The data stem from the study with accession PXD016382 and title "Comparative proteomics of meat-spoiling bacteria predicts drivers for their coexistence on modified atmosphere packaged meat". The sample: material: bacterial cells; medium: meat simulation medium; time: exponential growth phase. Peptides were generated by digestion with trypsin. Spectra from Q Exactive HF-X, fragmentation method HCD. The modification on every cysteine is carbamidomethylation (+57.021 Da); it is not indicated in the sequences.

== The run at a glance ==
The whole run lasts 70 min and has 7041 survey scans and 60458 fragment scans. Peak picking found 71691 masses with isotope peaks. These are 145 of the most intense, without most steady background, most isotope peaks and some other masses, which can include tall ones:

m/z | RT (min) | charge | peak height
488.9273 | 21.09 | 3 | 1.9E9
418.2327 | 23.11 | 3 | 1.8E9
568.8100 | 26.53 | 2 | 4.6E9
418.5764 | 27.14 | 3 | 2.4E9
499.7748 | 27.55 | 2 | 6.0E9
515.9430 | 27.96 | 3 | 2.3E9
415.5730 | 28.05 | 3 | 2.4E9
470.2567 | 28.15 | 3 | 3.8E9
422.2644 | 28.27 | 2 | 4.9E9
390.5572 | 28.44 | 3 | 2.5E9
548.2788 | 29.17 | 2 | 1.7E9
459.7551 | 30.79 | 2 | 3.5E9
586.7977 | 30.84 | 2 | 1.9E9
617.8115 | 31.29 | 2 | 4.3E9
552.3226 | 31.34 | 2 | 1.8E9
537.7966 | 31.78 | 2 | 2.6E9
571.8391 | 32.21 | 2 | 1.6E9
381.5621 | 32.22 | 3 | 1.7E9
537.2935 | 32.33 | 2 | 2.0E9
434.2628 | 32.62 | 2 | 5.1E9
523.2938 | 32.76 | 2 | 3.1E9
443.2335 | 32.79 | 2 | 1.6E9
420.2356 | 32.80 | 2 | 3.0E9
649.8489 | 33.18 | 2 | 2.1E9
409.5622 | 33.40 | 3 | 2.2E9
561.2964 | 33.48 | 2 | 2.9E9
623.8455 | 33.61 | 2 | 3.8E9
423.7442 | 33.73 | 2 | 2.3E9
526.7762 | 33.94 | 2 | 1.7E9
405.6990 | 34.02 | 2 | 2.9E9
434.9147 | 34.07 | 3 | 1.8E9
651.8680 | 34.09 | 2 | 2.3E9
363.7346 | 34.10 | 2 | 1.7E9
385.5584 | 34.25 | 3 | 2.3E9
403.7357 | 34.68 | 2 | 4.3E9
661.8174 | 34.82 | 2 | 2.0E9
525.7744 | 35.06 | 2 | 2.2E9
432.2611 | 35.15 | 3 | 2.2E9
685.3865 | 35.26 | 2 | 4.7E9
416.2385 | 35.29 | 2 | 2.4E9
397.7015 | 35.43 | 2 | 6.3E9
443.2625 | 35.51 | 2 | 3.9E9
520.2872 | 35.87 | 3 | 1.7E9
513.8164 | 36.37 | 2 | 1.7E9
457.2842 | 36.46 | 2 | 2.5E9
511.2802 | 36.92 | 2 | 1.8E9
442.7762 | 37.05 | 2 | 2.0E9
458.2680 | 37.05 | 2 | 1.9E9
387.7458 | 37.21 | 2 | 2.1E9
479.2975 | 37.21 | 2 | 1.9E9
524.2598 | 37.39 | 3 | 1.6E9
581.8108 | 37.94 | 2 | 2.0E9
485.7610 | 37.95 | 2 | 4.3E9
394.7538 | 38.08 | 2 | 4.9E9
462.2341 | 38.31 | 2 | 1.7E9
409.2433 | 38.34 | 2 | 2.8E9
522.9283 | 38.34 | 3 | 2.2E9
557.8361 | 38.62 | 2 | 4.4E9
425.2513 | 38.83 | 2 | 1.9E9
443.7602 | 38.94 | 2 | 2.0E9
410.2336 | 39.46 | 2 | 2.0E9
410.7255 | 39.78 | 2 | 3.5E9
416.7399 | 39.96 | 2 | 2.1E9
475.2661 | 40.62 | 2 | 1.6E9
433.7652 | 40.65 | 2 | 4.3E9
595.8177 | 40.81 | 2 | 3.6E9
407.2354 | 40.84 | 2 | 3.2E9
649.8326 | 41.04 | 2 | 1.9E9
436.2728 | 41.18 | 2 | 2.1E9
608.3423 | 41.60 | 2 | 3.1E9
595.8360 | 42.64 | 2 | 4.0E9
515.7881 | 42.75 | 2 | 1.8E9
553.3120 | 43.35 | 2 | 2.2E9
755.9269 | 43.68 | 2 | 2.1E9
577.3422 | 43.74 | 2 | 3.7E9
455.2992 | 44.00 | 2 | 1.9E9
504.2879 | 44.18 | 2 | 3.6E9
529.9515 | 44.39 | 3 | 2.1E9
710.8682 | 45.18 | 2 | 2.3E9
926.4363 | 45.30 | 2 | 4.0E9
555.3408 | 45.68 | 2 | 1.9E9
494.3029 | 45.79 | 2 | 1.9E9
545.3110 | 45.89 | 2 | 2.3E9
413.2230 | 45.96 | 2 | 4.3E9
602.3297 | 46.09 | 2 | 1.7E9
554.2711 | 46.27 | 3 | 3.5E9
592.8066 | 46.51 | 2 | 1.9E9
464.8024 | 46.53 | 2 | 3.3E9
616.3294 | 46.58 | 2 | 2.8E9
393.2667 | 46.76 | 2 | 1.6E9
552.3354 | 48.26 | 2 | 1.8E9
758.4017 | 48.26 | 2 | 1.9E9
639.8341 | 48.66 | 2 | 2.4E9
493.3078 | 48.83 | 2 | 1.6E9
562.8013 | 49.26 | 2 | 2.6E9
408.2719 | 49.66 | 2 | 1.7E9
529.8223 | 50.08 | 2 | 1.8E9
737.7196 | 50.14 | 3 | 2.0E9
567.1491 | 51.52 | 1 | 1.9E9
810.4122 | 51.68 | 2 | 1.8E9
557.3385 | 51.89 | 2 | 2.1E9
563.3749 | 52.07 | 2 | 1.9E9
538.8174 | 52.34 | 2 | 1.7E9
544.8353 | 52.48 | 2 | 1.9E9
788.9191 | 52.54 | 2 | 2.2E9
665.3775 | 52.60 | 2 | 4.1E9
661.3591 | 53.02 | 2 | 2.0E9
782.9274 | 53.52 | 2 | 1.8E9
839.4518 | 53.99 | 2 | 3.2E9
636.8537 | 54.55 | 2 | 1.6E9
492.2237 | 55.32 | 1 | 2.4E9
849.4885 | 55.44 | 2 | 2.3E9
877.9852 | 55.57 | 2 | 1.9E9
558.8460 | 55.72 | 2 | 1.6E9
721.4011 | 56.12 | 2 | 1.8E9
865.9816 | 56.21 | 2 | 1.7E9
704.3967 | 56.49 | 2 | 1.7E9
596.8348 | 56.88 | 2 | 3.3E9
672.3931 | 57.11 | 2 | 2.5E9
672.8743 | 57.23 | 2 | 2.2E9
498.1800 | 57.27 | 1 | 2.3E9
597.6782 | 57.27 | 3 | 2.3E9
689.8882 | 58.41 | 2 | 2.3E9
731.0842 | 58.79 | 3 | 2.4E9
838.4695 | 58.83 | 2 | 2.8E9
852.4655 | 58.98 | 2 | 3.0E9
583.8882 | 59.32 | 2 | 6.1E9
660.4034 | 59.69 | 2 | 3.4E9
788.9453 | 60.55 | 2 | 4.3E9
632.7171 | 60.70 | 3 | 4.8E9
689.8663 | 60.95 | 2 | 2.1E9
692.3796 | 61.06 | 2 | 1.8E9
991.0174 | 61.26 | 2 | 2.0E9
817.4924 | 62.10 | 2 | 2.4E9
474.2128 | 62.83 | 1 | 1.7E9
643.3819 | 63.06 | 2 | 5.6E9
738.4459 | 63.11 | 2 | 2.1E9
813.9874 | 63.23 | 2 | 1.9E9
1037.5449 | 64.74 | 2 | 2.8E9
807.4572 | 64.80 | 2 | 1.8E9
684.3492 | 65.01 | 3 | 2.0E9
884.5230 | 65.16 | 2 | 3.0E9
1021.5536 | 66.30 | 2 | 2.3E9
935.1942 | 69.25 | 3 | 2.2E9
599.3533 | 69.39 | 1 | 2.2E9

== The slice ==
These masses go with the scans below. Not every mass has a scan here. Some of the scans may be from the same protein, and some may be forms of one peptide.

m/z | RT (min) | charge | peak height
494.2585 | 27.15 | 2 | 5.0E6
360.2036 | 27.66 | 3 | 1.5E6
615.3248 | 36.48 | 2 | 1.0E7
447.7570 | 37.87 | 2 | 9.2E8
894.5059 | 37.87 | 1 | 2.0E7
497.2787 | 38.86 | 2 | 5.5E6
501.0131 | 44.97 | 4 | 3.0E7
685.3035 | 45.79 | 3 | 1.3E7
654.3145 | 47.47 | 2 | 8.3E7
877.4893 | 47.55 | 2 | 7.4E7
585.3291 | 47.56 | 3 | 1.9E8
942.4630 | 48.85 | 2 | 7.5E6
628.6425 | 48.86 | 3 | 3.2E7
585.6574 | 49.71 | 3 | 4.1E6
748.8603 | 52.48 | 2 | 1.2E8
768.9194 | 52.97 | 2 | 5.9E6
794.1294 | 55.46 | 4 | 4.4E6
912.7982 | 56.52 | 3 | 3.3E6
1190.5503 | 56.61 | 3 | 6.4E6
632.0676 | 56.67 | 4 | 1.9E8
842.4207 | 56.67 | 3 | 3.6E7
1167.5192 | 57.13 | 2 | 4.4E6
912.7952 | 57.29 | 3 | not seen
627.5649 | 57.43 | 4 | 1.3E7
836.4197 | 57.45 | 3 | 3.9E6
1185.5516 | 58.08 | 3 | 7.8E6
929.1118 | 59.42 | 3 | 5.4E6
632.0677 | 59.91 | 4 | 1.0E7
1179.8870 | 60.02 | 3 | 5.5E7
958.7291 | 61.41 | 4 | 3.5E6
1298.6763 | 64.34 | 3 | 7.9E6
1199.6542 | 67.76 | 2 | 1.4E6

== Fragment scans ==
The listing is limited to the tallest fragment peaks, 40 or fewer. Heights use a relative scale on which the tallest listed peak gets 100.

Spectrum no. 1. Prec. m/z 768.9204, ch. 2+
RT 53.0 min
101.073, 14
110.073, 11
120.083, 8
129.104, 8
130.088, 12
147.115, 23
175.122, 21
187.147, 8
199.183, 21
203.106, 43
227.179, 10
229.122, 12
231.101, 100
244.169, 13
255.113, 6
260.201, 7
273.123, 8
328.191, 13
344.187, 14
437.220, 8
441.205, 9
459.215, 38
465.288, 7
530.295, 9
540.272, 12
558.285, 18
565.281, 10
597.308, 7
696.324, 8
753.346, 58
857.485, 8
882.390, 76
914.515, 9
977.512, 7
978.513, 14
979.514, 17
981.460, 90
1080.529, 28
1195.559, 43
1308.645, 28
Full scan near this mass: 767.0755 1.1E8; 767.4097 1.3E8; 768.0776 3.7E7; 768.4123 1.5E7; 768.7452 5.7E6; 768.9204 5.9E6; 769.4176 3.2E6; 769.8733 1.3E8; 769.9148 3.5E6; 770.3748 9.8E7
Explained peaks: {"y(1) +K": 147.115, "y(2) +P": 244.169, "y(8)": 857.485, "b(3) +GSQ": 273.123, "b(9)": 978.513, "y(1)-H2O": 129.104, "y(1)-NH3": 130.088, "b(3)-H2O": 255.113, "imm Q": 101.073, "imm F": 120.083}
Likeliest peptide: GSQFFIVQASEVPK (prob. 70%)
Protein: Peptidyl-prolyl cis-trans isomerase (BTBSAS_220004, A0A1D2LSK3), if the peptide is right

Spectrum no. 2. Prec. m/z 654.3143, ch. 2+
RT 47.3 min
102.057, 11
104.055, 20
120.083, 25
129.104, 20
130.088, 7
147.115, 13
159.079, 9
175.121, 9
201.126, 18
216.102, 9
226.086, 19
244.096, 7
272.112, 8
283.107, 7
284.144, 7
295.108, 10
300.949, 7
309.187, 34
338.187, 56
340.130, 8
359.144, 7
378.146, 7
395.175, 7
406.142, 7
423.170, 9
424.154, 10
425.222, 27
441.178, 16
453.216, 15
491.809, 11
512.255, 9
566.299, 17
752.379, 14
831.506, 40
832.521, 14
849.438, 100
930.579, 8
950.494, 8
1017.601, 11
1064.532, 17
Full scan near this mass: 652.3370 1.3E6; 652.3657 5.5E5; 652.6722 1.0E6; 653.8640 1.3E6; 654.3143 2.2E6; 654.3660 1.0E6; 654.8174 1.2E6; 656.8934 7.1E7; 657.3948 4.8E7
Explained peaks: {"y(1) +R": 175.121, "y(2) +Y": 338.187, "y(3) +D": 453.216, "y(4) +L": 566.299, "y(5) +W": 752.379, "y(6) +P": 849.438, "y(6)(2+)": 425.222, "y(7) +T": 950.494, "y(9) +GG": 1064.532, "b(2) +EN": 244.096, "b(2)-H2O": 226.086, "b(3)-H2O": 283.107, "b(4)-H2O": 340.130, "b(5)-H2O": 441.178, "a(1)": 102.057, "a(2)": 216.102, "internal-GT": 159.079, "internal-PW": 284.144, "internal-PWLD": 512.255}
Likeliest peptide: ENGGTPWLDYR (prob. 99%)
Protein: Peptidyl-prolyl cis-trans isomerase (BTBSAS_220004, A0A1D2LSK3)

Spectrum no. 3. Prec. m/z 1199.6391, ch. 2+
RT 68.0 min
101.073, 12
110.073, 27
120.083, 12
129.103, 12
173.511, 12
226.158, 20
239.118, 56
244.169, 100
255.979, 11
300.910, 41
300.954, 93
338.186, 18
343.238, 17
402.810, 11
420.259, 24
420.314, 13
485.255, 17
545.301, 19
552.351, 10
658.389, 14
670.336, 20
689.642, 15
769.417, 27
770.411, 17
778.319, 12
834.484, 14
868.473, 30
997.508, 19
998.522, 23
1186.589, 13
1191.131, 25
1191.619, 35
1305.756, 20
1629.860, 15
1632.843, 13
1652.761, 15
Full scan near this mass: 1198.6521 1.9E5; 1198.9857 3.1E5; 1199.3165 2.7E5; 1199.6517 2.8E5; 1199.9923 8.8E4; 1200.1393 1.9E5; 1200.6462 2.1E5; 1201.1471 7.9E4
Explained peaks: {"y(2) +PK": 244.169, "y(3) +V": 343.238, "y(5) +SD": 545.301, "y(6) +I": 658.389, "y(15)": 1629.860, "b(2) +HT": 239.118, "b(3) +V": 338.186, "b(4) +F": 485.255, "b(6) +GQ": 670.336, "b(7) +V": 769.417, "b(8) +V": 868.473, "b(9) +E": 997.508, "y(1)-H2O": 129.103, "y(2)-H2O": 226.158, "p-NH3(2+)": 1191.131, "imm Q": 101.073, "imm H": 110.073, "imm F": 120.083}
Likeliest peptide: HTVFGQVVEGMDLVDLISDVPK (prob. 99%)
Protein: Peptidyl-prolyl cis-trans isomerase (BTBSAS_220004, A0A1D2LSK3)

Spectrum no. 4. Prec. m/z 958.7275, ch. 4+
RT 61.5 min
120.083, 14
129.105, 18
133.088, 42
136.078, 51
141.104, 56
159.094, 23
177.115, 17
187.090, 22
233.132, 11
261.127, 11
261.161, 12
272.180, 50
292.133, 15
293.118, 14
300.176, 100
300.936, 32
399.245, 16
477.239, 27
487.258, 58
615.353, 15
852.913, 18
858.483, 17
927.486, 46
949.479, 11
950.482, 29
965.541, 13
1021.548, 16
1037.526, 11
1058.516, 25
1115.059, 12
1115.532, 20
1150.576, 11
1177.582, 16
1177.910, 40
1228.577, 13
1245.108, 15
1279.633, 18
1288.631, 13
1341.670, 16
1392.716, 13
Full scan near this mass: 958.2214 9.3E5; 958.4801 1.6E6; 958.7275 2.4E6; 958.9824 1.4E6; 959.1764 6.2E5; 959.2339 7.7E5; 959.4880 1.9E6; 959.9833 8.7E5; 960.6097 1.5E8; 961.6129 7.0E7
Explained peaks: none
Likeliest peptide: not identified

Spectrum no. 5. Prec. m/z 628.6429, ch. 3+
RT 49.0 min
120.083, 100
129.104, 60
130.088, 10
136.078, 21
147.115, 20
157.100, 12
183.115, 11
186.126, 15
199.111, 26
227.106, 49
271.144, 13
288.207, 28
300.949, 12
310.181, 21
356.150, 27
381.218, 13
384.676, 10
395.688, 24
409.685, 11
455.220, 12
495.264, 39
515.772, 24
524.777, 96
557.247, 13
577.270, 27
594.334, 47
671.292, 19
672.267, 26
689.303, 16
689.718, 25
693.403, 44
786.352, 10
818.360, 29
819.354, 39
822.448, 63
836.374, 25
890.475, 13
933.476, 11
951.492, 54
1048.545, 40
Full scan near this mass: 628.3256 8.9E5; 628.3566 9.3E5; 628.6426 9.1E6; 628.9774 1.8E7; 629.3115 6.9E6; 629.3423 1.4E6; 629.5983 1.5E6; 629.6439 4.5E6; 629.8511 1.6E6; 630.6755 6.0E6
Explained peaks: {"y(1) +K": 147.115, "y(2) +Y": 310.181, "y(3) +A": 381.218, "y(4) +N": 495.264, "y(5) +V": 594.334, "y(6) +V": 693.403, "y(7) +E": 822.448, "y(8) +E": 951.492, "y(9) +P": 1048.545, "y(9)(2+)": 524.777, "b(6)": 689.303, "b(7) +F": 836.374, "y(1)-H2O": 129.104, "y(1)-NH3": 130.088, "y(8)-H2O": 933.476, "y(9)-H2O(2+)": 515.772, "b(5)-NH3": 557.247, "b(6)-H2O": 671.292, "b(7)-H2O": 818.360, "b(7)-NH3": 819.354, "b(7)-H2O(2+)": 409.685, "internal-PE-CO": 199.111, "internal-PE": 227.106, "internal-PEE": 356.150, "internal-PEEV": 455.220, "imm F": 120.083, "imm Y": 136.078}
Likeliest peptide: QMKDADFPEEVVNAYK (prob. 99%)
Protein: Peptidyl-prolyl cis-trans isomerase (BTBSAS_220004, A0A1D2LSK3)

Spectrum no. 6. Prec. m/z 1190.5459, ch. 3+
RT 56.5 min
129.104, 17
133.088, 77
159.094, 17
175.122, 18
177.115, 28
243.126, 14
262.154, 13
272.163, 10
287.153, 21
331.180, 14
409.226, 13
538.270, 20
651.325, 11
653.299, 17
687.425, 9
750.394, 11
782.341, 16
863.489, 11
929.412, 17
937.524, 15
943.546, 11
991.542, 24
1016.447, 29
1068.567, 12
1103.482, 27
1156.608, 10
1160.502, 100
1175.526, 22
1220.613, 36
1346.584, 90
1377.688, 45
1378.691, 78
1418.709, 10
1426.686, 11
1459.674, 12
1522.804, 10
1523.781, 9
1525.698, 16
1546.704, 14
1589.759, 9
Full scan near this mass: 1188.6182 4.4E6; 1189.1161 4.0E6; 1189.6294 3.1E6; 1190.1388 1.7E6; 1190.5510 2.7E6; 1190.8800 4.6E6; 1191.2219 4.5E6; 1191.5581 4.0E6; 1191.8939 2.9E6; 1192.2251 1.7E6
Explained peaks: {"y(1) +R": 175.122, "y(2) +S": 262.154, "y(3) +F": 409.226, "y(4) +E": 538.270, "y(5) +D": 653.299, "y(6) +E": 782.341, "y(7) +F": 929.412, "y(8) +S": 1016.447, "y(9) +S": 1103.482, "y(10) +G": 1160.502, "y(11) +W": 1346.584, "y(12) +I": 1459.674, "y(13) +S": 1546.704, "y(22)(2+)": 1175.526, "b(6)": 750.394, "b(7) +L": 863.489, "b(8) +Q": 991.542, "b(11) +GGD": 1220.613, "b(13) +PT": 1418.709, "imm W": 159.094}
Likeliest peptide: VIKDFM[Oxidation]LQGGDPTGTGM[Oxidation]GGESIWGSSFEDEFSR (prob. 99%)
Protein: Peptidyl-prolyl cis-trans isomerase (BTBSAS_220004, A0A1D2LSK3)

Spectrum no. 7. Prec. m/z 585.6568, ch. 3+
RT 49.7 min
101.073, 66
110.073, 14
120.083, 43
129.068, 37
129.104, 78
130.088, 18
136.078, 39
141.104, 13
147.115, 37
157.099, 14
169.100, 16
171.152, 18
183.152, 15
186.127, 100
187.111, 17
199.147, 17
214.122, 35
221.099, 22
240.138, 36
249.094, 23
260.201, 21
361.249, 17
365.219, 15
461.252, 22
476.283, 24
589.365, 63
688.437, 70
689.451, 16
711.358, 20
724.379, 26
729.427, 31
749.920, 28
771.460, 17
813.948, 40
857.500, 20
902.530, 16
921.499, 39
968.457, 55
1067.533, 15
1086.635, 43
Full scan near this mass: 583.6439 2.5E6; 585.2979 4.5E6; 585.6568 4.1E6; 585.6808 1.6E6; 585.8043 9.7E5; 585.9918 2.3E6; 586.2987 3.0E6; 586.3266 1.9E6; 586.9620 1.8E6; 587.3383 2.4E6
Explained peaks: {"y(1) +K": 147.115, "y(2) +I": 260.201, "y(3) +T": 361.249, "y(4) +N[Deamidated]": 476.283, "y(5) +I": 589.365, "y(6) +V": 688.437, "y(8) +DV": 902.530, "y(13)(2+)": 749.920, "y(14)(2+) +Q": 813.948, "b(2) +GA": 129.068, "b(7)": 724.379, "b(9) +ED": 968.457, "b(10) +V": 1067.533, "y(1)-H2O": 129.104, "y(1)-NH3": 130.088, "a(2)": 101.073}
Likeliest peptide: GAQDRPVEDVVIN[Deamidated]TIK (prob. 99%)
Protein: Peptidyl-prolyl cis-trans isomerase (BTBSAS_220004, A0A1D2LSK3)

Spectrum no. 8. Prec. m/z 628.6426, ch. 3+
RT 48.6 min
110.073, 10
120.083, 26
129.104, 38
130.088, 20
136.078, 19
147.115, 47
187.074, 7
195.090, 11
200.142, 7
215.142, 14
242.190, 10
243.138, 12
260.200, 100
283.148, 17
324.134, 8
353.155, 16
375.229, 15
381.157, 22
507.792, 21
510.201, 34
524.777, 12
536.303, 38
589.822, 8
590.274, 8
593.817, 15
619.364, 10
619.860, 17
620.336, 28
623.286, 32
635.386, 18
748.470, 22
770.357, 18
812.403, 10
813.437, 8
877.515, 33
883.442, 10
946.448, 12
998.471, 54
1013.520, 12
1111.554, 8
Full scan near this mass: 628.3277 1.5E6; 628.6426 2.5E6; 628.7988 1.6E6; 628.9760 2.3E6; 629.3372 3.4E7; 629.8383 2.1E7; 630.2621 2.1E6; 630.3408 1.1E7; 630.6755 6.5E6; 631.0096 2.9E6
Explained peaks: {"y(1) +K": 147.115, "y(9)(2+)": 524.777, "y(1)-NH3": 130.088, "imm F": 120.083, "imm Y": 136.078}
Likeliest peptide: QMKDADFPEEVVNAYK (prob. 60%)
Protein: Peptidyl-prolyl cis-trans isomerase (BTBSAS_220004, A0A1D2LSK3), if the peptide is right

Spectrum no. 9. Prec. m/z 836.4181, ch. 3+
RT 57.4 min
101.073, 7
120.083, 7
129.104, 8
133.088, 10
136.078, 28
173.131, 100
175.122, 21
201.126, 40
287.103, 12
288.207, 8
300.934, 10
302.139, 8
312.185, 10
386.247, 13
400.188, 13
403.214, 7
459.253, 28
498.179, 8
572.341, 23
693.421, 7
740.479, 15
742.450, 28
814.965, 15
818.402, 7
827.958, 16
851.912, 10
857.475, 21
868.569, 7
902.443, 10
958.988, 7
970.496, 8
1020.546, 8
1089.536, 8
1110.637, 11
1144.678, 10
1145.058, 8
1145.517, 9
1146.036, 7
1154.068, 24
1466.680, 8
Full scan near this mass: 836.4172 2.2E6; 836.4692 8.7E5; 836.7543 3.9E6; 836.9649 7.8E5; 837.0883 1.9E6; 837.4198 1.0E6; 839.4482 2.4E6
Explained peaks: {"y(1) +R": 175.122, "y(2) +H": 312.185, "y(3) +F": 459.253, "y(4) +I": 572.341, "y(6) +GL": 742.450, "y(7) +D": 857.475, "y(8) +Y": 1020.546, "y(12)": 1466.680, "y(14)(2+) +HV": 851.912, "y(15)(2+) +T": 902.443, "y(16)(2+) +L": 958.988, "y(18)(2+) +NF": 1089.536, "y(19)(2+) +E": 1154.068, "b(2) +TV": 201.126, "y(19)-H2O(2+)": 1145.058, "a(2)": 173.131, "imm F": 120.083, "imm Y": 136.078}
Likeliest peptide: TVENFLTHVEN[Ammonia-loss]GYYDGLIFHR (prob. 70%)
Protein: Peptidyl-prolyl cis-trans isomerase (BTBSAS_220004, A0A1D2LSK3), if the peptide is right

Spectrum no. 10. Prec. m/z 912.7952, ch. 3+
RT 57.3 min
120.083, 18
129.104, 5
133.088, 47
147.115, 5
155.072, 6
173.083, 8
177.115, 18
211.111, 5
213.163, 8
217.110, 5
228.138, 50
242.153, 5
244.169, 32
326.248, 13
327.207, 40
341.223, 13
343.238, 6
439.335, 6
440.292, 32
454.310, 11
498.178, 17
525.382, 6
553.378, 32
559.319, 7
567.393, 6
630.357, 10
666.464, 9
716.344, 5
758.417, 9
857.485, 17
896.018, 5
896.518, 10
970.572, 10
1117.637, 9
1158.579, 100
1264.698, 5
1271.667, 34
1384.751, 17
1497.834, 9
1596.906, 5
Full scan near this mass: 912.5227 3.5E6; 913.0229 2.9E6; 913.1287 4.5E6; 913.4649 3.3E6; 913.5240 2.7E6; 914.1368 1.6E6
Explained peaks: {"y(1) +K": 147.115, "y(2) +P": 244.169, "y(3) +V": 343.238, "y(5) +SE": 559.319, "y(6) +A": 630.357, "y(7) +Q": 758.417, "y(8) +V": 857.485, "y(9) +I": 970.572, "y(10) +F": 1117.637, "y(11) +F": 1264.698, "b(3) +GAL": 242.153, "b(8)": 716.344, "y(1)-H2O": 129.104, "internal-IVQ": 341.223, "imm F": 120.083}
Likeliest peptide: GALSMANAGPNTN[Deamidated]GSQFFIVQASEVPK (prob. 70%) or GALSMANAGPN[Deamidated]TNGSQFFIVQASEVPK (prob. 10%)
Protein: Peptidyl-prolyl cis-trans isomerase (BTBSAS_220004, A0A1D2LSK3), if the peptide is right

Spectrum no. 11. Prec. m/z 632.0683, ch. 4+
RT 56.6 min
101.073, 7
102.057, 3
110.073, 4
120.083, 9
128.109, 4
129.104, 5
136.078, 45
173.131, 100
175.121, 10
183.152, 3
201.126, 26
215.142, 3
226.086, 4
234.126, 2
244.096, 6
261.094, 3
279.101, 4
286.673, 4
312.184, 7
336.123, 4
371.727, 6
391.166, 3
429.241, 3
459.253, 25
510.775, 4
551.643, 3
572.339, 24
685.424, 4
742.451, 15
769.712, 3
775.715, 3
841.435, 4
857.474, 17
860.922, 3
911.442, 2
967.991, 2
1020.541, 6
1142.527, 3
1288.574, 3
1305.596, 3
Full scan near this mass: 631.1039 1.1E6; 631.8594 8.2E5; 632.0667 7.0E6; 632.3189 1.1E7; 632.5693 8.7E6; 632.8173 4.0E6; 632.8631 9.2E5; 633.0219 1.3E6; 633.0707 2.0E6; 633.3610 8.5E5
Explained peaks: {"y(1) +R": 175.121, "y(2) +H": 312.184, "y(3) +F": 459.253, "y(4) +I": 572.339, "y(4)(2+)": 286.673, "y(5) +L": 685.424, "y(6) +G": 742.451, "y(6)(2+)": 371.727, "y(7) +D": 857.474, "y(7)(2+)": 429.241, "y(8) +Y": 1020.541, "y(8)(2+)": 510.775, "y(14)(2+)": 860.922, "y(15)(2+) +T": 911.442, "y(16)(2+) +L": 967.991, "y(19)(3+) +ENF": 775.715, "b(2) +TV": 201.126, "a(2)": 173.131, "internal-LT": 215.142, "internal-EN-H2O": 226.086, "internal-EN": 244.096, "internal-YD": 279.101, "internal-N[Deamidated]GY": 336.123, "internal-ENF": 391.166, "imm E": 102.057, "imm H": 110.073, "imm F": 120.083, "imm Y": 136.078}
Likeliest peptide: TVENFLTHVEN[Deamidated]GYYDGLIFHR (prob. 90%)
Protein: Peptidyl-prolyl cis-trans isomerase (BTBSAS_220004, A0A1D2LSK3)

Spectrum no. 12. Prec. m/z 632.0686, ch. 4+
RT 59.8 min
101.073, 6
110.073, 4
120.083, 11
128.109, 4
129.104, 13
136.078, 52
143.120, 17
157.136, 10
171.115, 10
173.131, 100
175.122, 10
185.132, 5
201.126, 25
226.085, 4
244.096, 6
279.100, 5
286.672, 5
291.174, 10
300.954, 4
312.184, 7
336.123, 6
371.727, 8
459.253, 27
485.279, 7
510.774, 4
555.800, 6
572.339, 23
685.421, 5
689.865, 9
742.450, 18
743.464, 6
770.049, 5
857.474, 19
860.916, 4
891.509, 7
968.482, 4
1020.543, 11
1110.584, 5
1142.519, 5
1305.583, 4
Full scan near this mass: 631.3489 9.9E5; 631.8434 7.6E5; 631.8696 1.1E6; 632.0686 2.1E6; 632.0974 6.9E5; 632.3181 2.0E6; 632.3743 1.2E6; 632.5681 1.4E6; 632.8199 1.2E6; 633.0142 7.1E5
Same precursor as scan 11, but 3 min later. The peaks in common include that scan's y(4)(2+), y(5), y(6), y(6)(2+), y(7), y(8), y(8)(2+) and y(14)(2+).
Explained peaks: {"y(1) +R": 175.122, "y(2) +H": 312.184, "y(3) +F": 459.253, "y(4) +I": 572.339, "y(4)(2+)": 286.672, "y(5) +L": 685.421, "y(6) +G": 742.450, "y(6)(2+)": 371.727, "y(7) +D": 857.474, "y(8) +Y": 1020.543, "y(8)(2+)": 510.774, "y(14)(2+)": 860.916, "b(2) +TV": 201.126, "a(2)": 173.131, "internal-GL-CO": 143.120, "internal-GL": 171.115, "internal-EN-H2O": 226.085, "internal-EN": 244.096, "internal-YD": 279.100, "internal-N[Deamidated]GY": 336.123, "imm H": 110.073, "imm F": 120.083, "imm Y": 136.078}
Likeliest peptide: TVENFLTHVEN[Deamidated]GYYDGLIFHR (prob. 75%)
Protein: Peptidyl-prolyl cis-trans isomerase (BTBSAS_220004, A0A1D2LSK3), if the peptide is right

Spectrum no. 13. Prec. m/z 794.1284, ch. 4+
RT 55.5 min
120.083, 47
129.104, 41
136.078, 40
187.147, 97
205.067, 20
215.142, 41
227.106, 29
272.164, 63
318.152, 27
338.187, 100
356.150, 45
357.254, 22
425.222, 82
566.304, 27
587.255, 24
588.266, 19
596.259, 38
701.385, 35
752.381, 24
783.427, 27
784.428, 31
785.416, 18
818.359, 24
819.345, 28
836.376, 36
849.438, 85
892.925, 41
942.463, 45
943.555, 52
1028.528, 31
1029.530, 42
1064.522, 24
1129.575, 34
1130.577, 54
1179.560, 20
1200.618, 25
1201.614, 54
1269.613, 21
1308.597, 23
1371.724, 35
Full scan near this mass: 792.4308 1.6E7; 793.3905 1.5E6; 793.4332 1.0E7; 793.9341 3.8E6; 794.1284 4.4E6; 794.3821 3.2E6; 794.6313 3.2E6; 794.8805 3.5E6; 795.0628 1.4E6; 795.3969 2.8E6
Relative to scan 2, the neutral mass is about 1865.87 Da heavier. Recurring here: scan 2's y(2), y(4), y(5), y(6), y(6)(2+) and y(9).
Explained peaks: {"y(2) +YR": 338.187, "y(4) +LD": 566.304, "y(5) +W": 752.381, "y(6) +P": 849.438, "y(6)(2+)": 425.222, "y(9) +GGT": 1064.522, "y(10) +N[Deamidated]": 1179.560, "y(11) +E": 1308.597, "y(15)(2+)": 892.925, "y(16)(2+) +V": 942.463, "b(7)": 836.376, "b(10)(2+) +PEE": 596.259, "b(7)-H2O": 818.359, "b(7)-NH3": 819.345, "b(10)-H2O(2+)": 587.255, "internal-PE": 227.106, "internal-PEE": 356.150, "imm F": 120.083, "imm Y": 136.078}
Likeliest peptide: QMKDADFPEEVVNAYKEN[Deamidated]GGTPWLDYR (prob. 90%)
Protein: Peptidyl-prolyl cis-trans isomerase (BTBSAS_220004, A0A1D2LSK3)

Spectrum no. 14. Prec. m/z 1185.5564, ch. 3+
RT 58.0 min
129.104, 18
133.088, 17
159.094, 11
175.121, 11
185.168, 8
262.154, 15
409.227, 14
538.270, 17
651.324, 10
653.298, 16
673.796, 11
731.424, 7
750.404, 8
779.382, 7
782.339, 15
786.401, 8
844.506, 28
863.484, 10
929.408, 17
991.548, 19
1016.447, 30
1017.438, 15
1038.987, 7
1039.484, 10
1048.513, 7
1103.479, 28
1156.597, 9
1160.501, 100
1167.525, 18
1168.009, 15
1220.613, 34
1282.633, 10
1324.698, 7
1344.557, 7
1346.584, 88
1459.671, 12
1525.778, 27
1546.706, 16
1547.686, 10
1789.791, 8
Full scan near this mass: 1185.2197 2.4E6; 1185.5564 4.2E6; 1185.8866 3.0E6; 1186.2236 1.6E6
Explained peaks: {"y(1) +R": 175.121, "y(2) +S": 262.154, "y(3) +F": 409.227, "y(4) +E": 538.270, "y(5) +D": 653.298, "y(6) +E": 782.339, "y(7) +F": 929.408, "y(8) +S": 1016.447, "y(9) +S": 1103.479, "y(10) +G": 1160.501, "y(11) +W": 1346.584, "y(11)(2+)": 673.796, "y(12) +I": 1459.671, "y(13) +S": 1546.706, "y(16) +GGE": 1789.791, "y(22)(2+)": 1167.525, "b(7)": 863.484, "b(8) +Q": 991.548, "b(11) +GGD": 1220.613, "b(21)-H2O(2+)": 1038.987, "b(21)-NH3(2+)": 1039.484, "a(2)": 185.168, "imm W": 159.094}
Likeliest peptide: VIKDFM[Oxidation]LQGGDPTGTGMGGESIWGSSFEDEFSR via the M+1 peak (prob. 99%)
Protein: Peptidyl-prolyl cis-trans isomerase (BTBSAS_220004, A0A1D2LSK3)

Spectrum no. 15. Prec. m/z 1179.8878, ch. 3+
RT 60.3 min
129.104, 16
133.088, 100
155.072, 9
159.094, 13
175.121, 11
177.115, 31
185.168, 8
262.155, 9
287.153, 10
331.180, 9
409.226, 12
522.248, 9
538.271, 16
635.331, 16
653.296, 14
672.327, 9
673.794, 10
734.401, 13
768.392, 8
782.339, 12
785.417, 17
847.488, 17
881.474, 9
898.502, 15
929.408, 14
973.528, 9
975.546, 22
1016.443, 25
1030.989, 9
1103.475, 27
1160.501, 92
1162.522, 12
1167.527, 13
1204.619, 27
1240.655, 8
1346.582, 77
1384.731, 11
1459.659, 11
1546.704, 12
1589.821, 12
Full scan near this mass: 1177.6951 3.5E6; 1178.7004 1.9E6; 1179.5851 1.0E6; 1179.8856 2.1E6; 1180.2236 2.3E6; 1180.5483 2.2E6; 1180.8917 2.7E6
Against scan 6, the neutral mass is about 31.97 Da lighter. The peaks in common include scan 6's y(6), y(7), y(8), y(9), y(10), y(11), y(12) and y(13).
Explained peaks: {"y(1) +R": 175.121, "y(2) +S": 262.155, "y(3) +F": 409.226, "y(4) +E": 538.271, "y(5) +D": 653.296, "y(6) +E": 782.339, "y(7) +F": 929.408, "y(8) +S": 1016.443, "y(9) +S": 1103.475, "y(10) +G": 1160.501, "y(11) +W": 1346.582, "y(11)(2+)": 673.794, "y(12) +I": 1459.659, "y(13) +S": 1546.704, "y(22)(2+)": 1167.527, "b(6)": 734.401, "b(7) +L": 847.488, "b(8) +Q": 975.546, "b(11) +GGD": 1204.619, "b(13)-H2O": 1384.731, "b(21)-H2O(2+)": 1030.989, "a(2)": 185.168, "internal-KDFM": 522.248, "imm W": 159.094}
Likeliest peptide: VIKDFMLQGGDPTGTGMGGESIWGSSFEDEFSR (prob. 99%)
Protein: Peptidyl-prolyl cis-trans isomerase (BTBSAS_220004, A0A1D2LSK3)

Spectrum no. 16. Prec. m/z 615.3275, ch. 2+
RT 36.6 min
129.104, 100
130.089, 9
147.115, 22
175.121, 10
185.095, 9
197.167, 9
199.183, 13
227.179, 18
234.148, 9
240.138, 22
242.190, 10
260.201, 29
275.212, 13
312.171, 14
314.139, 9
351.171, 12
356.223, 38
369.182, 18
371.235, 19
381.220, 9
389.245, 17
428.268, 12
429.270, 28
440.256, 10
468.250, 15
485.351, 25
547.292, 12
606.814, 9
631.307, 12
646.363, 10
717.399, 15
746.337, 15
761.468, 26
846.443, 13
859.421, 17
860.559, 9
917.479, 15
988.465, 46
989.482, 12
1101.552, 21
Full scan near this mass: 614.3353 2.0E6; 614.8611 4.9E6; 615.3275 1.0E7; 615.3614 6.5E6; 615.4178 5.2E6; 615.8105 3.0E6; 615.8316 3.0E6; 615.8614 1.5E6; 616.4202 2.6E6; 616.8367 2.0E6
Explained peaks: {"y(1) +R": 175.121, "y(5)": 631.307, "y(6) +D": 746.337, "y(7) +L": 859.421, "y(8) +E": 988.465, "y(9) +I": 1101.552, "b(2) +KI": 242.190, "b(3) +E": 371.235, "p-NH3(2+)": 606.814, "internal-IEL": 356.223}
Likeliest peptide: KIELDMNNPR (prob. 99%)
Protein: ParB/Sulfiredoxin domain-containing protein (BTBSAS_110072, A0A2X0QEM9)
Probably mixed in: SPEAEAVAEATR (2+, m/z 615.81): b(2) 185.095, b(3) 314.139, y(5) 547.292, y(6) 646.363, y(7) 717.399, y(8) 846.443, y(9) 917.479

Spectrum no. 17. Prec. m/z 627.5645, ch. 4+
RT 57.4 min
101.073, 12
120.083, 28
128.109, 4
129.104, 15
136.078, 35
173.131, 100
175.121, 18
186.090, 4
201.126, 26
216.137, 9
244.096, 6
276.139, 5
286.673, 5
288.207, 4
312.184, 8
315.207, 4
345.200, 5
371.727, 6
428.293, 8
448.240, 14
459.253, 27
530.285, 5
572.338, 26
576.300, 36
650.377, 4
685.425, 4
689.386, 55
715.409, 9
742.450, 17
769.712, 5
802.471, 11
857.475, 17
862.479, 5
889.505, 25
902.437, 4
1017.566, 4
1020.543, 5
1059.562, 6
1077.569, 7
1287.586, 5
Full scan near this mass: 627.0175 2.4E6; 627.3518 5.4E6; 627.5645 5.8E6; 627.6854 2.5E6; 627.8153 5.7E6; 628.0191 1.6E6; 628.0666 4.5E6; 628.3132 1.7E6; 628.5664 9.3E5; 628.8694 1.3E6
Compared with scan 11, this peptide measures about 18.02 Da lighter. Recurring here: that scan's y(3), y(4), y(4)(2+), y(5), y(6), y(6)(2+), y(7) and y(8). Moved by the same mass, divided by the ion's charge: that scan's y(15)(2+) to 902.437, y(19)(3+) to 769.712.
Explained peaks: {"y(1) +R": 175.121, "y(2) +H": 312.184, "y(3) +F": 459.253, "y(4) +I": 572.338, "y(4)(2+)": 286.673, "y(5) +L": 685.425, "y(6) +G": 742.450, "y(6)(2+)": 371.727, "y(7) +D": 857.475, "y(8) +Y": 1020.543, "y(15)(2+)": 902.437, "y(19)(3+)": 769.712, "b(2) +TV": 201.126, "a(2)": 173.131, "internal-EN": 244.096, "imm F": 120.083, "imm Y": 136.078}
Likeliest peptide: TVENFLTHVEN[Ammonia-loss]GYYDGLIFHR (prob. 60%) or TVEN[Ammonia-loss]FLTHVENGYYDGLIFHR (prob. 10%)
Too few site-determining ions to place the modification firmly.
Protein: Peptidyl-prolyl cis-trans isomerase (BTBSAS_220004, A0A1D2LSK3), if the peptide is right

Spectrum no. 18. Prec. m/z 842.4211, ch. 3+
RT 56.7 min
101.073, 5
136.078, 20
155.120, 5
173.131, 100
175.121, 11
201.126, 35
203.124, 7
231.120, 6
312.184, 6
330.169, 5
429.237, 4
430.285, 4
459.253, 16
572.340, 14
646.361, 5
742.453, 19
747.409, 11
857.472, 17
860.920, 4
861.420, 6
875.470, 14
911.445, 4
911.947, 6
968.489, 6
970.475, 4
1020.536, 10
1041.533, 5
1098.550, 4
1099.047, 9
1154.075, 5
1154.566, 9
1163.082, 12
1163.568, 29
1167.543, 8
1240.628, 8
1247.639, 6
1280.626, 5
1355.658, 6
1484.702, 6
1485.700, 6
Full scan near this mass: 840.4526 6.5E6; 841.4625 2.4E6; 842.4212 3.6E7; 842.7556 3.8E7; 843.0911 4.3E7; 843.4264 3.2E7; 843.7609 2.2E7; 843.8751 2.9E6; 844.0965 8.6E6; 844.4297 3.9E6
The same neutral mass as scan 11, at another charge and at about the same time. The peaks in common include that scan's y(3), y(4), y(6), y(7), y(7)(2+), y(8), y(14)(2+) and y(15)(2+).
Explained peaks: {"y(1) +R": 175.121, "y(2) +H": 312.184, "y(3) +F": 459.253, "y(4) +I": 572.340, "y(6) +GL": 742.453, "y(7) +D": 857.472, "y(7)(2+)": 429.237, "y(8) +Y": 1020.536, "y(10) +GY": 1240.628, "y(11) +N[Deamidated]": 1355.658, "y(12) +E": 1484.702, "y(14)(2+) +HV": 860.920, "y(15)(2+) +T": 911.445, "y(18)(2+) +NFL": 1098.550, "b(2) +TV": 201.126, "b(3) +E": 330.169, "a(2)": 173.131, "imm Y": 136.078, "y(14)(2+) M+1": 861.420, "y(15)(2+) M+1": 911.947, "y(18)(2+) M+1": 1099.047, "y(12) M+1": 1485.700}
Likeliest peptide: TVENFLTHVEN[Deamidated]GYYDGLIFHR (prob. 99%)
Protein: Peptidyl-prolyl cis-trans isomerase (BTBSAS_220004, A0A1D2LSK3)

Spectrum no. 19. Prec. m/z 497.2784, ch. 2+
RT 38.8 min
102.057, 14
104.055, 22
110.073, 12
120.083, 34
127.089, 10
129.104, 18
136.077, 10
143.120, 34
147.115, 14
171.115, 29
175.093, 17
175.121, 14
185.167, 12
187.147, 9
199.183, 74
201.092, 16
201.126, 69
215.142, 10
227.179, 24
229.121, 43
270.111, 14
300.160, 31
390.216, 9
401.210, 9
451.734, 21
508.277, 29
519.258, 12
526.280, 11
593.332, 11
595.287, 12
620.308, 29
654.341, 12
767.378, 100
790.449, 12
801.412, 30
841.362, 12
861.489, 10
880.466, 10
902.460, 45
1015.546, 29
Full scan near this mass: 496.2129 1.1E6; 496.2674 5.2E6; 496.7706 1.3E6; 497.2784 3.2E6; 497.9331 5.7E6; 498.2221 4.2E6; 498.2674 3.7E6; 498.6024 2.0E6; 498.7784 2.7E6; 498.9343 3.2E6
Explained peaks: {"y(1) +R": 175.121, "y(3) +TN": 390.216, "y(4) +E": 519.258, "y(5) +T": 620.308, "y(6) +F": 767.378, "y(7) +I": 880.466, "b(2) +II": 227.179, "a(2)": 199.183, "imm E": 102.057, "imm F": 120.083}
Likeliest peptide: IIFTETNR (prob. 99%)
Protein: ParB/Sulfiredoxin domain-containing protein (BTBSAS_110072, A0A2X0QEM9)

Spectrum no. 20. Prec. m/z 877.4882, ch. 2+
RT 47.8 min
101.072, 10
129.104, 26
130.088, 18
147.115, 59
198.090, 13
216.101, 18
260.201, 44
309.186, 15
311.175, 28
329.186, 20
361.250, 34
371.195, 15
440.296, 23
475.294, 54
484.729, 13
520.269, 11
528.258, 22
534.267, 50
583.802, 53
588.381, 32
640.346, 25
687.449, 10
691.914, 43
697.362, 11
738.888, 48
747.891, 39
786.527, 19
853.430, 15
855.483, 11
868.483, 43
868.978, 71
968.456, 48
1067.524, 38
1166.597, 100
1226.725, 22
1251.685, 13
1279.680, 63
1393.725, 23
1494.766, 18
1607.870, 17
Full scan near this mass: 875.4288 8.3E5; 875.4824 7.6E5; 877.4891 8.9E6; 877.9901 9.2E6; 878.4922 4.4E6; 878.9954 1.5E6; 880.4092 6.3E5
Against scan 7, this peptide measures about 0.99 Da lighter. Shared peaks include that scan's b(9), b(10), y(1), y(2) and y(3). Moved by the same mass: scan 7's y(4) to 475.294, y(5) to 588.381, y(6) to 687.449.
Explained peaks: {"y(1) +K": 147.115, "y(2) +I": 260.201, "y(3) +T": 361.250, "y(4) +N": 475.294, "y(5) +I": 588.381, "y(6) +V": 687.449, "y(11)": 1226.725, "y(12)(2+) +R": 691.914, "b(5)": 528.258, "b(8) +PVE": 853.430, "b(9) +D": 968.456, "b(9)(2+)": 484.729, "b(10) +V": 1067.524, "b(10)(2+)": 534.267, "b(11) +V": 1166.597, "b(11)(2+)": 583.802, "b(12) +I": 1279.680, "b(12)(2+)": 640.346, "b(13) +N": 1393.725, "b(13)(2+)": 697.362, "b(14) +T": 1494.766, "b(14)(2+)": 747.891, "b(15) +I": 1607.870, "y(1)-H2O": 129.104, "y(1)-NH3": 130.088, "b(14)-H2O(2+)": 738.888, "a(2)": 101.072, "a(12)": 1251.685, "p-H2O(2+)": 868.483, "p-NH3(2+)": 868.978, "internal-NT-H2O": 198.090, "internal-NT": 216.101, "internal-INT-H2O": 311.175, "internal-INT": 329.186}
Likeliest peptide: GAQDRPVEDVVINTIK (prob. 99%)
Protein: Peptidyl-prolyl cis-trans isomerase (BTBSAS_220004, A0A1D2LSK3)

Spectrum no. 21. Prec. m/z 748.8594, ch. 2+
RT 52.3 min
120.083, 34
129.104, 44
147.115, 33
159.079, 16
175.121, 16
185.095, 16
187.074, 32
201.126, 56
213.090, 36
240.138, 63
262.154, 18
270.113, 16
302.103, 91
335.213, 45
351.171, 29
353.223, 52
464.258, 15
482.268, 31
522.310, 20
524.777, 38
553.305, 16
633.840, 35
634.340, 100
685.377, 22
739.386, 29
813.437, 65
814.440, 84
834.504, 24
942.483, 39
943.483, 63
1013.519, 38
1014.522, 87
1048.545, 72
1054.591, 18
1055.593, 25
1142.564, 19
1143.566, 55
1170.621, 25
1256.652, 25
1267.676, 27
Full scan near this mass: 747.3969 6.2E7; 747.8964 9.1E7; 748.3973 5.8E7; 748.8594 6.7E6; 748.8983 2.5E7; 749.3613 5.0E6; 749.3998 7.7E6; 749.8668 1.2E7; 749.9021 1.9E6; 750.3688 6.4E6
Compared with scan 5, the neutral mass is about 387.20 Da lighter. Shared peaks include that scan's y(1), y(9) and y(9)(2+). Moved by the same mass: scan 5's b(6) to 302.103 (b(3) here).
Explained peaks: {"y(1) +K": 147.115, "y(9)": 1048.545, "y(9)(2+)": 524.777, "b(2) +DA": 187.074, "b(3) +D": 302.103, "y(1)-H2O": 129.104, "a(2)": 159.079, "imm F": 120.083}
Likeliest peptide: DADFPEEVVNAYK (prob. 90%)
Protein: Peptidyl-prolyl cis-trans isomerase (BTBSAS_220004, A0A1D2LSK3)

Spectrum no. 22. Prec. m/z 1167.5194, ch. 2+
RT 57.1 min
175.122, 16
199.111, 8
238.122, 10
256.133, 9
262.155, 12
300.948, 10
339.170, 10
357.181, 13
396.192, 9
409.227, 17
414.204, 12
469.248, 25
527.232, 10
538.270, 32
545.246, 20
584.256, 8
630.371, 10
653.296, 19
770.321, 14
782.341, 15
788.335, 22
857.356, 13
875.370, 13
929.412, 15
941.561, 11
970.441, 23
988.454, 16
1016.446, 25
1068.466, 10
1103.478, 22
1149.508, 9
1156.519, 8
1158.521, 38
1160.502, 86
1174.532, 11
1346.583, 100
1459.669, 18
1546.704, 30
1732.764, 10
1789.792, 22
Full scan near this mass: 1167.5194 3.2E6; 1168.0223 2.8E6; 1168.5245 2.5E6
Compared with scan 15, the neutral mass is about 1203.62 Da lighter. The peaks in common include scan 15's y(6), y(7), y(8), y(9), y(10), y(11), y(12) and y(13).
Explained peaks: {"y(1) +R": 175.122, "y(2) +S": 262.155, "y(3) +F": 409.227, "y(4) +E": 538.270, "y(5) +D": 653.296, "y(6) +E": 782.341, "y(7) +F": 929.412, "y(8) +S": 1016.446, "y(9) +S": 1103.478, "y(10) +G": 1160.502, "y(11) +W": 1346.583, "y(12) +I": 1459.669, "y(13) +S": 1546.704, "y(15) +GE": 1732.764, "y(16) +G": 1789.792, "y(20)(2+)": 1068.466, "b(2) +PT": 199.111, "b(3) +G": 256.133, "b(4) +T": 357.181, "b(5) +G": 414.204, "b(6) +M": 545.246, "b(9) +GGE": 788.335, "b(10) +S": 875.370, "b(11) +I": 988.454, "b(12) +W": 1174.532, "b(3)-H2O": 238.122, "b(4)-H2O": 339.170, "b(5)-H2O": 396.192, "b(6)-H2O": 527.232, "b(7)-H2O": 584.256, "b(9)-H2O": 770.321, "b(10)-H2O": 857.356, "b(11)-H2O": 970.441, "b(12)-H2O": 1156.519, "p-H2O(2+)": 1158.521}
Likeliest peptide: PTGTGMGGESIWGSSFEDEFSR (prob. 99%)
Protein: Peptidyl-prolyl cis-trans isomerase (BTBSAS_220004, A0A1D2LSK3)

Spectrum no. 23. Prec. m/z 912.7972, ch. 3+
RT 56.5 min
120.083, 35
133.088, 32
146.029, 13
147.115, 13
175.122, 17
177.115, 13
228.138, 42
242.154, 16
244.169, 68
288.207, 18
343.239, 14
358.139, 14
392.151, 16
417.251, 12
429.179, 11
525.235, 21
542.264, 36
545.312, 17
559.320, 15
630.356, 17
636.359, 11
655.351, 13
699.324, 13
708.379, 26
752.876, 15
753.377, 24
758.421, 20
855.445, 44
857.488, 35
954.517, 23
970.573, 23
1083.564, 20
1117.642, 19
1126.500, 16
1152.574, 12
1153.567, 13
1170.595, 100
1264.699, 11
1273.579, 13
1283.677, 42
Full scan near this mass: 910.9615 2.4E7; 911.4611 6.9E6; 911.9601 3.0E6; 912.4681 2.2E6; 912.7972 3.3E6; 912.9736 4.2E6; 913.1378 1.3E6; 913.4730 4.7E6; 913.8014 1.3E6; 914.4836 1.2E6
Explained peaks: {"y(1) +K": 147.115, "y(2) +P": 244.169, "y(3) +V": 343.239, "y(6) +ASE": 630.356, "y(7) +Q": 758.421, "y(8) +V": 857.488, "y(9) +I": 970.573, "y(10) +F": 1117.642, "y(10)(2+)": 559.320, "b(3) +GAL": 242.154, "b(8)-NH3": 699.324, "imm F": 120.083}
Likeliest peptide: GALSMANAGPNTN[Deamidated]GSQFFIVQASEVPK (prob. 55%) or GALSMAN[Deamidated]AGPNTNGSQFFIVQASEVPK (prob. 15%) or GALSMANAGPN[Deamidated]TNGSQFFIVQASEVPK (prob. 10%) or GALSMANAGPNTNGSQFFIVQASEVPK via the M+1 peak (prob. 10%)
A deamidated peptide is hard to tell from a heavier isotope of the unmodified one.
Protein: Peptidyl-prolyl cis-trans isomerase (BTBSAS_220004, A0A1D2LSK3)

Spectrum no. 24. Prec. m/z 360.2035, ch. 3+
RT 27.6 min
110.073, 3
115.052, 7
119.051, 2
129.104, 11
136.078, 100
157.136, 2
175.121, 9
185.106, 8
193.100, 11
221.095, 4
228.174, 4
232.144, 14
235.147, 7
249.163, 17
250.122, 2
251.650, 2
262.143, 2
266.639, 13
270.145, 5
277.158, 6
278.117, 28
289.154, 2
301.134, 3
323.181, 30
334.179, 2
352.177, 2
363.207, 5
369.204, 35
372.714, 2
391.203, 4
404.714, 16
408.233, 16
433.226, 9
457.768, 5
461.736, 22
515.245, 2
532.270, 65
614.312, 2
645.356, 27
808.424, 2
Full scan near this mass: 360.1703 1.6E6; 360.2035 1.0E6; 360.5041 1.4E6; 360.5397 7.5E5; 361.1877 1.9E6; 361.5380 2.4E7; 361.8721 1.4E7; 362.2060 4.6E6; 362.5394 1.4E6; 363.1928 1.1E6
Explained peaks: {"y(1) +R": 175.121, "y(4)(2+) +GNR": 251.650, "y(6)(2+) +LE": 372.714, "y(7)(2+) +A": 408.233, "y(8)(2+) +V": 457.768, "b(3) +YVA": 334.179, "y(5)-NH3": 614.312, "a(2)": 235.147, "imm Y": 136.078}
Likeliest peptide: YVALEGNRR via the M+1 peak (prob. 85%)
Protein: ParB/Sulfiredoxin domain-containing protein (BTBSAS_110072, A0A2X0QEM9)

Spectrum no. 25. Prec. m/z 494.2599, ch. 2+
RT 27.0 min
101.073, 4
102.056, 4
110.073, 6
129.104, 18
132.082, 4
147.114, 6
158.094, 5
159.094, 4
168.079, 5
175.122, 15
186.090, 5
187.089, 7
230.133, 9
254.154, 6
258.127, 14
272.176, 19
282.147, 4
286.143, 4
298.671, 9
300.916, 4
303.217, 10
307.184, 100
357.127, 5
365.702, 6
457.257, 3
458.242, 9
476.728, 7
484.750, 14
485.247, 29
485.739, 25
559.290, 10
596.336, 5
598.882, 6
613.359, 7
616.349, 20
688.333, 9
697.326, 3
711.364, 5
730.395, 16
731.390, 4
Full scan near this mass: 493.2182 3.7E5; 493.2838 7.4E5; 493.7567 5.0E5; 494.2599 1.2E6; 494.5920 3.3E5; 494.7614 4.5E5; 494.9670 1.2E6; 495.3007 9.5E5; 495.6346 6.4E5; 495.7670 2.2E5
Explained peaks: {"y(1) +R": 175.122, "y(2) +K": 303.217, "y(5) +PTD": 616.349, "y(6) +N": 730.395, "y(6)(2+)": 365.702, "b(2) +AW": 258.127, "y(1)-NH3": 158.094, "a(2)": 230.133, "imm W": 159.094}
Likeliest peptide: AWNPTDKR (prob. 65%)
Protein: ParB/Sulfiredoxin domain-containing protein (BTBSAS_110072, A0A2X0QEM9), if the peptide is right

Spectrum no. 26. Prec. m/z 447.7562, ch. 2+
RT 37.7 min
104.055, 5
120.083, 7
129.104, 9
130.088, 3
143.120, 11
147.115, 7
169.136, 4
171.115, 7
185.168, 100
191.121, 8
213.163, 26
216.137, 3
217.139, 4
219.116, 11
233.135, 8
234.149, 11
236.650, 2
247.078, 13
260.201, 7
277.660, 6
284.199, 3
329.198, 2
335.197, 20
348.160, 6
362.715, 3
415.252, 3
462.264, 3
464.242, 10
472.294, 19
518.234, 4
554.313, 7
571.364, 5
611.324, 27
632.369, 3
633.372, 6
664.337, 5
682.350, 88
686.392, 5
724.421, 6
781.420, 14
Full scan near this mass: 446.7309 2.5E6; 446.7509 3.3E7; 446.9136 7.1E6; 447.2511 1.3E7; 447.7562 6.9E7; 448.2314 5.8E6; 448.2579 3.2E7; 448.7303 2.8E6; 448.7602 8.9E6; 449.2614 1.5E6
Explained peaks: {"y(1) +K": 147.115, "y(2) +S": 234.149, "y(3) +T": 335.197, "y(4) +E": 464.242, "y(6) +AF": 682.350, "y(7) +V": 781.420, "b(2) +LV": 213.163, "b(3) +A": 284.199, "y(1)-H2O": 129.104, "y(1)-NH3": 130.088, "y(2)-H2O": 216.137, "y(6)-H2O": 664.337, "a(2)": 185.168, "internal-VA-CO": 143.120, "internal-VA": 171.115, "internal-AF-CO": 191.121, "internal-AF": 219.116, "internal-AFE": 348.160, "imm F": 120.083}
Likeliest peptide: LVAFETSK (prob. 99%)
Protein: Peptidyl-prolyl cis-trans isomerase (BTBSAS_220004, A0A1D2LSK3)

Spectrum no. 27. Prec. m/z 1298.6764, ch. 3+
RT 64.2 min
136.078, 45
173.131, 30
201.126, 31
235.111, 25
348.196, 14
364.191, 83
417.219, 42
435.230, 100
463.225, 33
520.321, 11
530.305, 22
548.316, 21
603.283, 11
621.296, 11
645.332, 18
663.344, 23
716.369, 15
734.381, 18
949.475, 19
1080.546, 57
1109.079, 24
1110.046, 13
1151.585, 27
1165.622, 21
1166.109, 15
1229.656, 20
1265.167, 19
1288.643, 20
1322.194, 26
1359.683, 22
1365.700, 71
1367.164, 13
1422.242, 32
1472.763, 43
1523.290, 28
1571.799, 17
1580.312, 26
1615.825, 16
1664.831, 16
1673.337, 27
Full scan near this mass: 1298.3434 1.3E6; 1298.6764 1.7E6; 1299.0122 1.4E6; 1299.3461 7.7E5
Explained peaks: none
Likeliest peptide: unknown

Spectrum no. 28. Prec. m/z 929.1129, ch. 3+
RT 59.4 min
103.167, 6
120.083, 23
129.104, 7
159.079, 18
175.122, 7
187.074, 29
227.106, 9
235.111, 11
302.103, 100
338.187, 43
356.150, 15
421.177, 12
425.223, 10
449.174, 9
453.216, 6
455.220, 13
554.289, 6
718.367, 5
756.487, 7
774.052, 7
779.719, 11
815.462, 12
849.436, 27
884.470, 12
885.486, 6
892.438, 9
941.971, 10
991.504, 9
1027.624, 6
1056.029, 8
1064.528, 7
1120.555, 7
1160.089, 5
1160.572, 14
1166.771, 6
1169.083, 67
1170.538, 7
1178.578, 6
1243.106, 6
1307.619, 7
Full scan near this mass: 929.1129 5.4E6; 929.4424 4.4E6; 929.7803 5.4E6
Against scan 21, the neutral mass is about 1288.61 Da heavier. The peaks in common include that scan's b(2) and b(3). Moved by the same mass, divided by the ion's charge: that scan's y(9)(2+) to 1169.083 (y(20)(2+) here).
Explained peaks: {"y(1) +R": 175.122, "y(2) +Y": 338.187, "y(3) +D": 453.216, "y(6) +PWL": 849.436, "y(6)(2+)": 425.223, "y(9) +GGT": 1064.528, "y(10) +N": 1178.578, "y(11) +E": 1307.619, "y(12)(2+) +K": 718.367, "y(15)(2+) +NAY": 892.438, "y(16)(2+) +V": 941.971, "y(17)(2+) +V": 991.504, "y(18)(2+) +E": 1056.029, "y(19)(2+) +E": 1120.555, "y(20)(2+) +P": 1169.083, "b(2) +DA": 187.074, "b(3) +D": 302.103, "b(4) +F": 449.174, "y(10)-H2O": 1160.572, "a(2)": 159.079, "a(4)": 421.177, "internal-PE": 227.106, "internal-AY": 235.111, "internal-PEE": 356.150, "internal-PEEV": 455.220, "internal-PEEVV": 554.289, "imm F": 120.083}
Likeliest peptide: DADFPEEVVNAYKENGGTPWLDYR (prob. 99%)
Protein: Peptidyl-prolyl cis-trans isomerase (BTBSAS_220004, A0A1D2LSK3)

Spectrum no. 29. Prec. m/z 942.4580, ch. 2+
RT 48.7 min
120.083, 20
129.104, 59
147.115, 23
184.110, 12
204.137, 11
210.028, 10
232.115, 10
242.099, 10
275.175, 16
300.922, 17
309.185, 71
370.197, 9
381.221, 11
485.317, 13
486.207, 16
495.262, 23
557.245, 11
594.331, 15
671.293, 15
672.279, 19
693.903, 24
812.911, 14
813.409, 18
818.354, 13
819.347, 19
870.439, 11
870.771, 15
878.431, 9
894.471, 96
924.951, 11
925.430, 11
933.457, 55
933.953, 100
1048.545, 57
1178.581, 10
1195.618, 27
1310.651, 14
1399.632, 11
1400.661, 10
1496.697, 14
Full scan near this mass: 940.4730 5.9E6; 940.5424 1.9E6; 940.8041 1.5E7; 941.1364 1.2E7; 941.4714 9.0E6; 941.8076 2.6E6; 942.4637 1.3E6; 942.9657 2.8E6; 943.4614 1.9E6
Same neutral mass as scan 5, in a different charge state and at about the same time. The peaks in common include that scan's y(1), y(3), y(4), y(5) and y(9).
Explained peaks: {"y(1) +K": 147.115, "y(3) +AY": 381.221, "y(4) +N": 495.262, "y(5) +V": 594.331, "y(9)": 1048.545, "y(10) +F": 1195.618, "y(11) +D": 1310.651, "y(13) +DA": 1496.697, "y(14)(2+) +K": 812.911, "y(15)(2+) +M": 878.431, "y(1)-H2O": 129.104, "y(10)-NH3": 1178.581, "b(2)-H2O": 242.099, "b(3)-H2O": 370.197, "b(4)-NH3": 486.207, "b(5)-NH3": 557.245, "b(6)-H2O": 671.293, "b(6)-NH3": 672.279, "b(7)-H2O": 818.354, "b(7)-NH3": 819.347, "a(2)": 232.115, "p-H2O(2+)": 933.457, "p-NH3(2+)": 933.953, "imm F": 120.083, "y(14)(2+) M+1": 813.409}
Likeliest peptide: QMKDADFPEEVVNAYK (prob. 99%)
Protein: Peptidyl-prolyl cis-trans isomerase (BTBSAS_220004, A0A1D2LSK3)

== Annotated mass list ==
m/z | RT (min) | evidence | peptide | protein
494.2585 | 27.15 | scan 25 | AWNPTDKR (uncertain) | ParB/Sulfiredoxin domain-containing protein (A0A2X0QEM9), if the peptide is right
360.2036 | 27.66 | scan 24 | YVALEGNRR via the M+1 peak | ParB/Sulfiredoxin domain-containing protein (A0A2X0QEM9)
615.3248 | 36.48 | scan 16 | KIELDMNNPR | ParB/Sulfiredoxin domain-containing protein (A0A2X0QEM9)
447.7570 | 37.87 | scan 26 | LVAFETSK | Peptidyl-prolyl cis-trans isomerase (A0A1D2LSK3)
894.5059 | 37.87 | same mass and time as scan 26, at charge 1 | LVAFETSK | Peptidyl-prolyl cis-trans isomerase (A0A1D2LSK3)
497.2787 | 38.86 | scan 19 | IIFTETNR | ParB/Sulfiredoxin domain-containing protein (A0A2X0QEM9)
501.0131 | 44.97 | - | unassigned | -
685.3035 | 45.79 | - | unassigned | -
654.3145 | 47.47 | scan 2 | ENGGTPWLDYR | Peptidyl-prolyl cis-trans isomerase (A0A1D2LSK3)
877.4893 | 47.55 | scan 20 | GAQDRPVEDVVINTIK | Peptidyl-prolyl cis-trans isomerase (A0A1D2LSK3)
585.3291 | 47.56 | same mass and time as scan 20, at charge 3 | GAQDRPVEDVVINTIK | Peptidyl-prolyl cis-trans isomerase (A0A1D2LSK3)
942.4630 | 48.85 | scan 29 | QMKDADFPEEVVNAYK | Peptidyl-prolyl cis-trans isomerase (A0A1D2LSK3)
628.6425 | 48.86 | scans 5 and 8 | QMKDADFPEEVVNAYK | Peptidyl-prolyl cis-trans isomerase (A0A1D2LSK3)
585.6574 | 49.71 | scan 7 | GAQDRPVEDVVIN[Deamidated]TIK | Peptidyl-prolyl cis-trans isomerase (A0A1D2LSK3)
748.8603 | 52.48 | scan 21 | DADFPEEVVNAYK | Peptidyl-prolyl cis-trans isomerase (A0A1D2LSK3)
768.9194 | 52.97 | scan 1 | GSQFFIVQASEVPK (uncertain) | Peptidyl-prolyl cis-trans isomerase (A0A1D2LSK3), if the peptide is right
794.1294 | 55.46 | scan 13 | QMKDADFPEEVVNAYKEN[Deamidated]GGTPWLDYR | Peptidyl-prolyl cis-trans isomerase (A0A1D2LSK3)
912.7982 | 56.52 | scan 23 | GALSMANAGPNTN[Deamidated]GSQFFIVQASEVPK (uncertain) | Peptidyl-prolyl cis-trans isomerase (A0A1D2LSK3)
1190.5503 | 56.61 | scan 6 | VIKDFM[Oxidation]LQGGDPTGTGM[Oxidation]GGESIWGSSFEDEFSR | Peptidyl-prolyl cis-trans isomerase (A0A1D2LSK3)
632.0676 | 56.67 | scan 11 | TVENFLTHVEN[Deamidated]GYYDGLIFHR | Peptidyl-prolyl cis-trans isomerase (A0A1D2LSK3)
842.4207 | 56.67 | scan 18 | TVENFLTHVEN[Deamidated]GYYDGLIFHR | Peptidyl-prolyl cis-trans isomerase (A0A1D2LSK3)
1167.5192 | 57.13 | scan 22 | PTGTGMGGESIWGSSFEDEFSR | Peptidyl-prolyl cis-trans isomerase (A0A1D2LSK3)
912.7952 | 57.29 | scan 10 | GALSMANAGPNTN[Deamidated]GSQFFIVQASEVPK (uncertain) | Peptidyl-prolyl cis-trans isomerase (A0A1D2LSK3), if the peptide is right
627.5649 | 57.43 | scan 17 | TVENFLTHVEN[Ammonia-loss]GYYDGLIFHR (uncertain) | Peptidyl-prolyl cis-trans isomerase (A0A1D2LSK3), if the peptide is right
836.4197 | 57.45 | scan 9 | TVENFLTHVEN[Ammonia-loss]GYYDGLIFHR (uncertain) | Peptidyl-prolyl cis-trans isomerase (A0A1D2LSK3), if the peptide is right
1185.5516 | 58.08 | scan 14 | VIKDFM[Oxidation]LQGGDPTGTGMGGESIWGSSFEDEFSR via the M+1 peak | Peptidyl-prolyl cis-trans isomerase (A0A1D2LSK3)
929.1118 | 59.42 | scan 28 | DADFPEEVVNAYKENGGTPWLDYR | Peptidyl-prolyl cis-trans isomerase (A0A1D2LSK3)
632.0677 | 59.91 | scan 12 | TVENFLTHVEN[Deamidated]GYYDGLIFHR (uncertain) | Peptidyl-prolyl cis-trans isomerase (A0A1D2LSK3), if the peptide is right
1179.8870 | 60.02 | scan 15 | VIKDFMLQGGDPTGTGMGGESIWGSSFEDEFSR | Peptidyl-prolyl cis-trans isomerase (A0A1D2LSK3)
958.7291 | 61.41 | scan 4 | unassigned | -
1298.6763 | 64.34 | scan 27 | unassigned | -
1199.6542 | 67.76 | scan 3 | HTVFGQVVEGMDLVDLISDVPK | Peptidyl-prolyl cis-trans isomerase (A0A1D2LSK3)

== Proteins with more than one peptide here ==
- Scans 2, 3, 5, 6, 7, 11, 13, 14, 15, 18, 20, 21, 22, 23, 26, 28 and 29: 12 peptides of Peptidyl-prolyl cis-trans isomerase (BTBSAS_220004, A0A1D2LSK3). These scans cover residues 16-23, 38-91, 98-124 and 129-193 of its 196 residues. Scans 1, 8, 9, 10, 12 and 17 may belong here too.
- Scans 16, 19 and 24: 3 peptides of ParB/Sulfiredoxin domain-containing protein (BTBSAS_110072, A0A2X0QEM9). These scans cover residues 11-20, 74-82 and 88-95 of its 329 residues. Scan 25 may belong here too.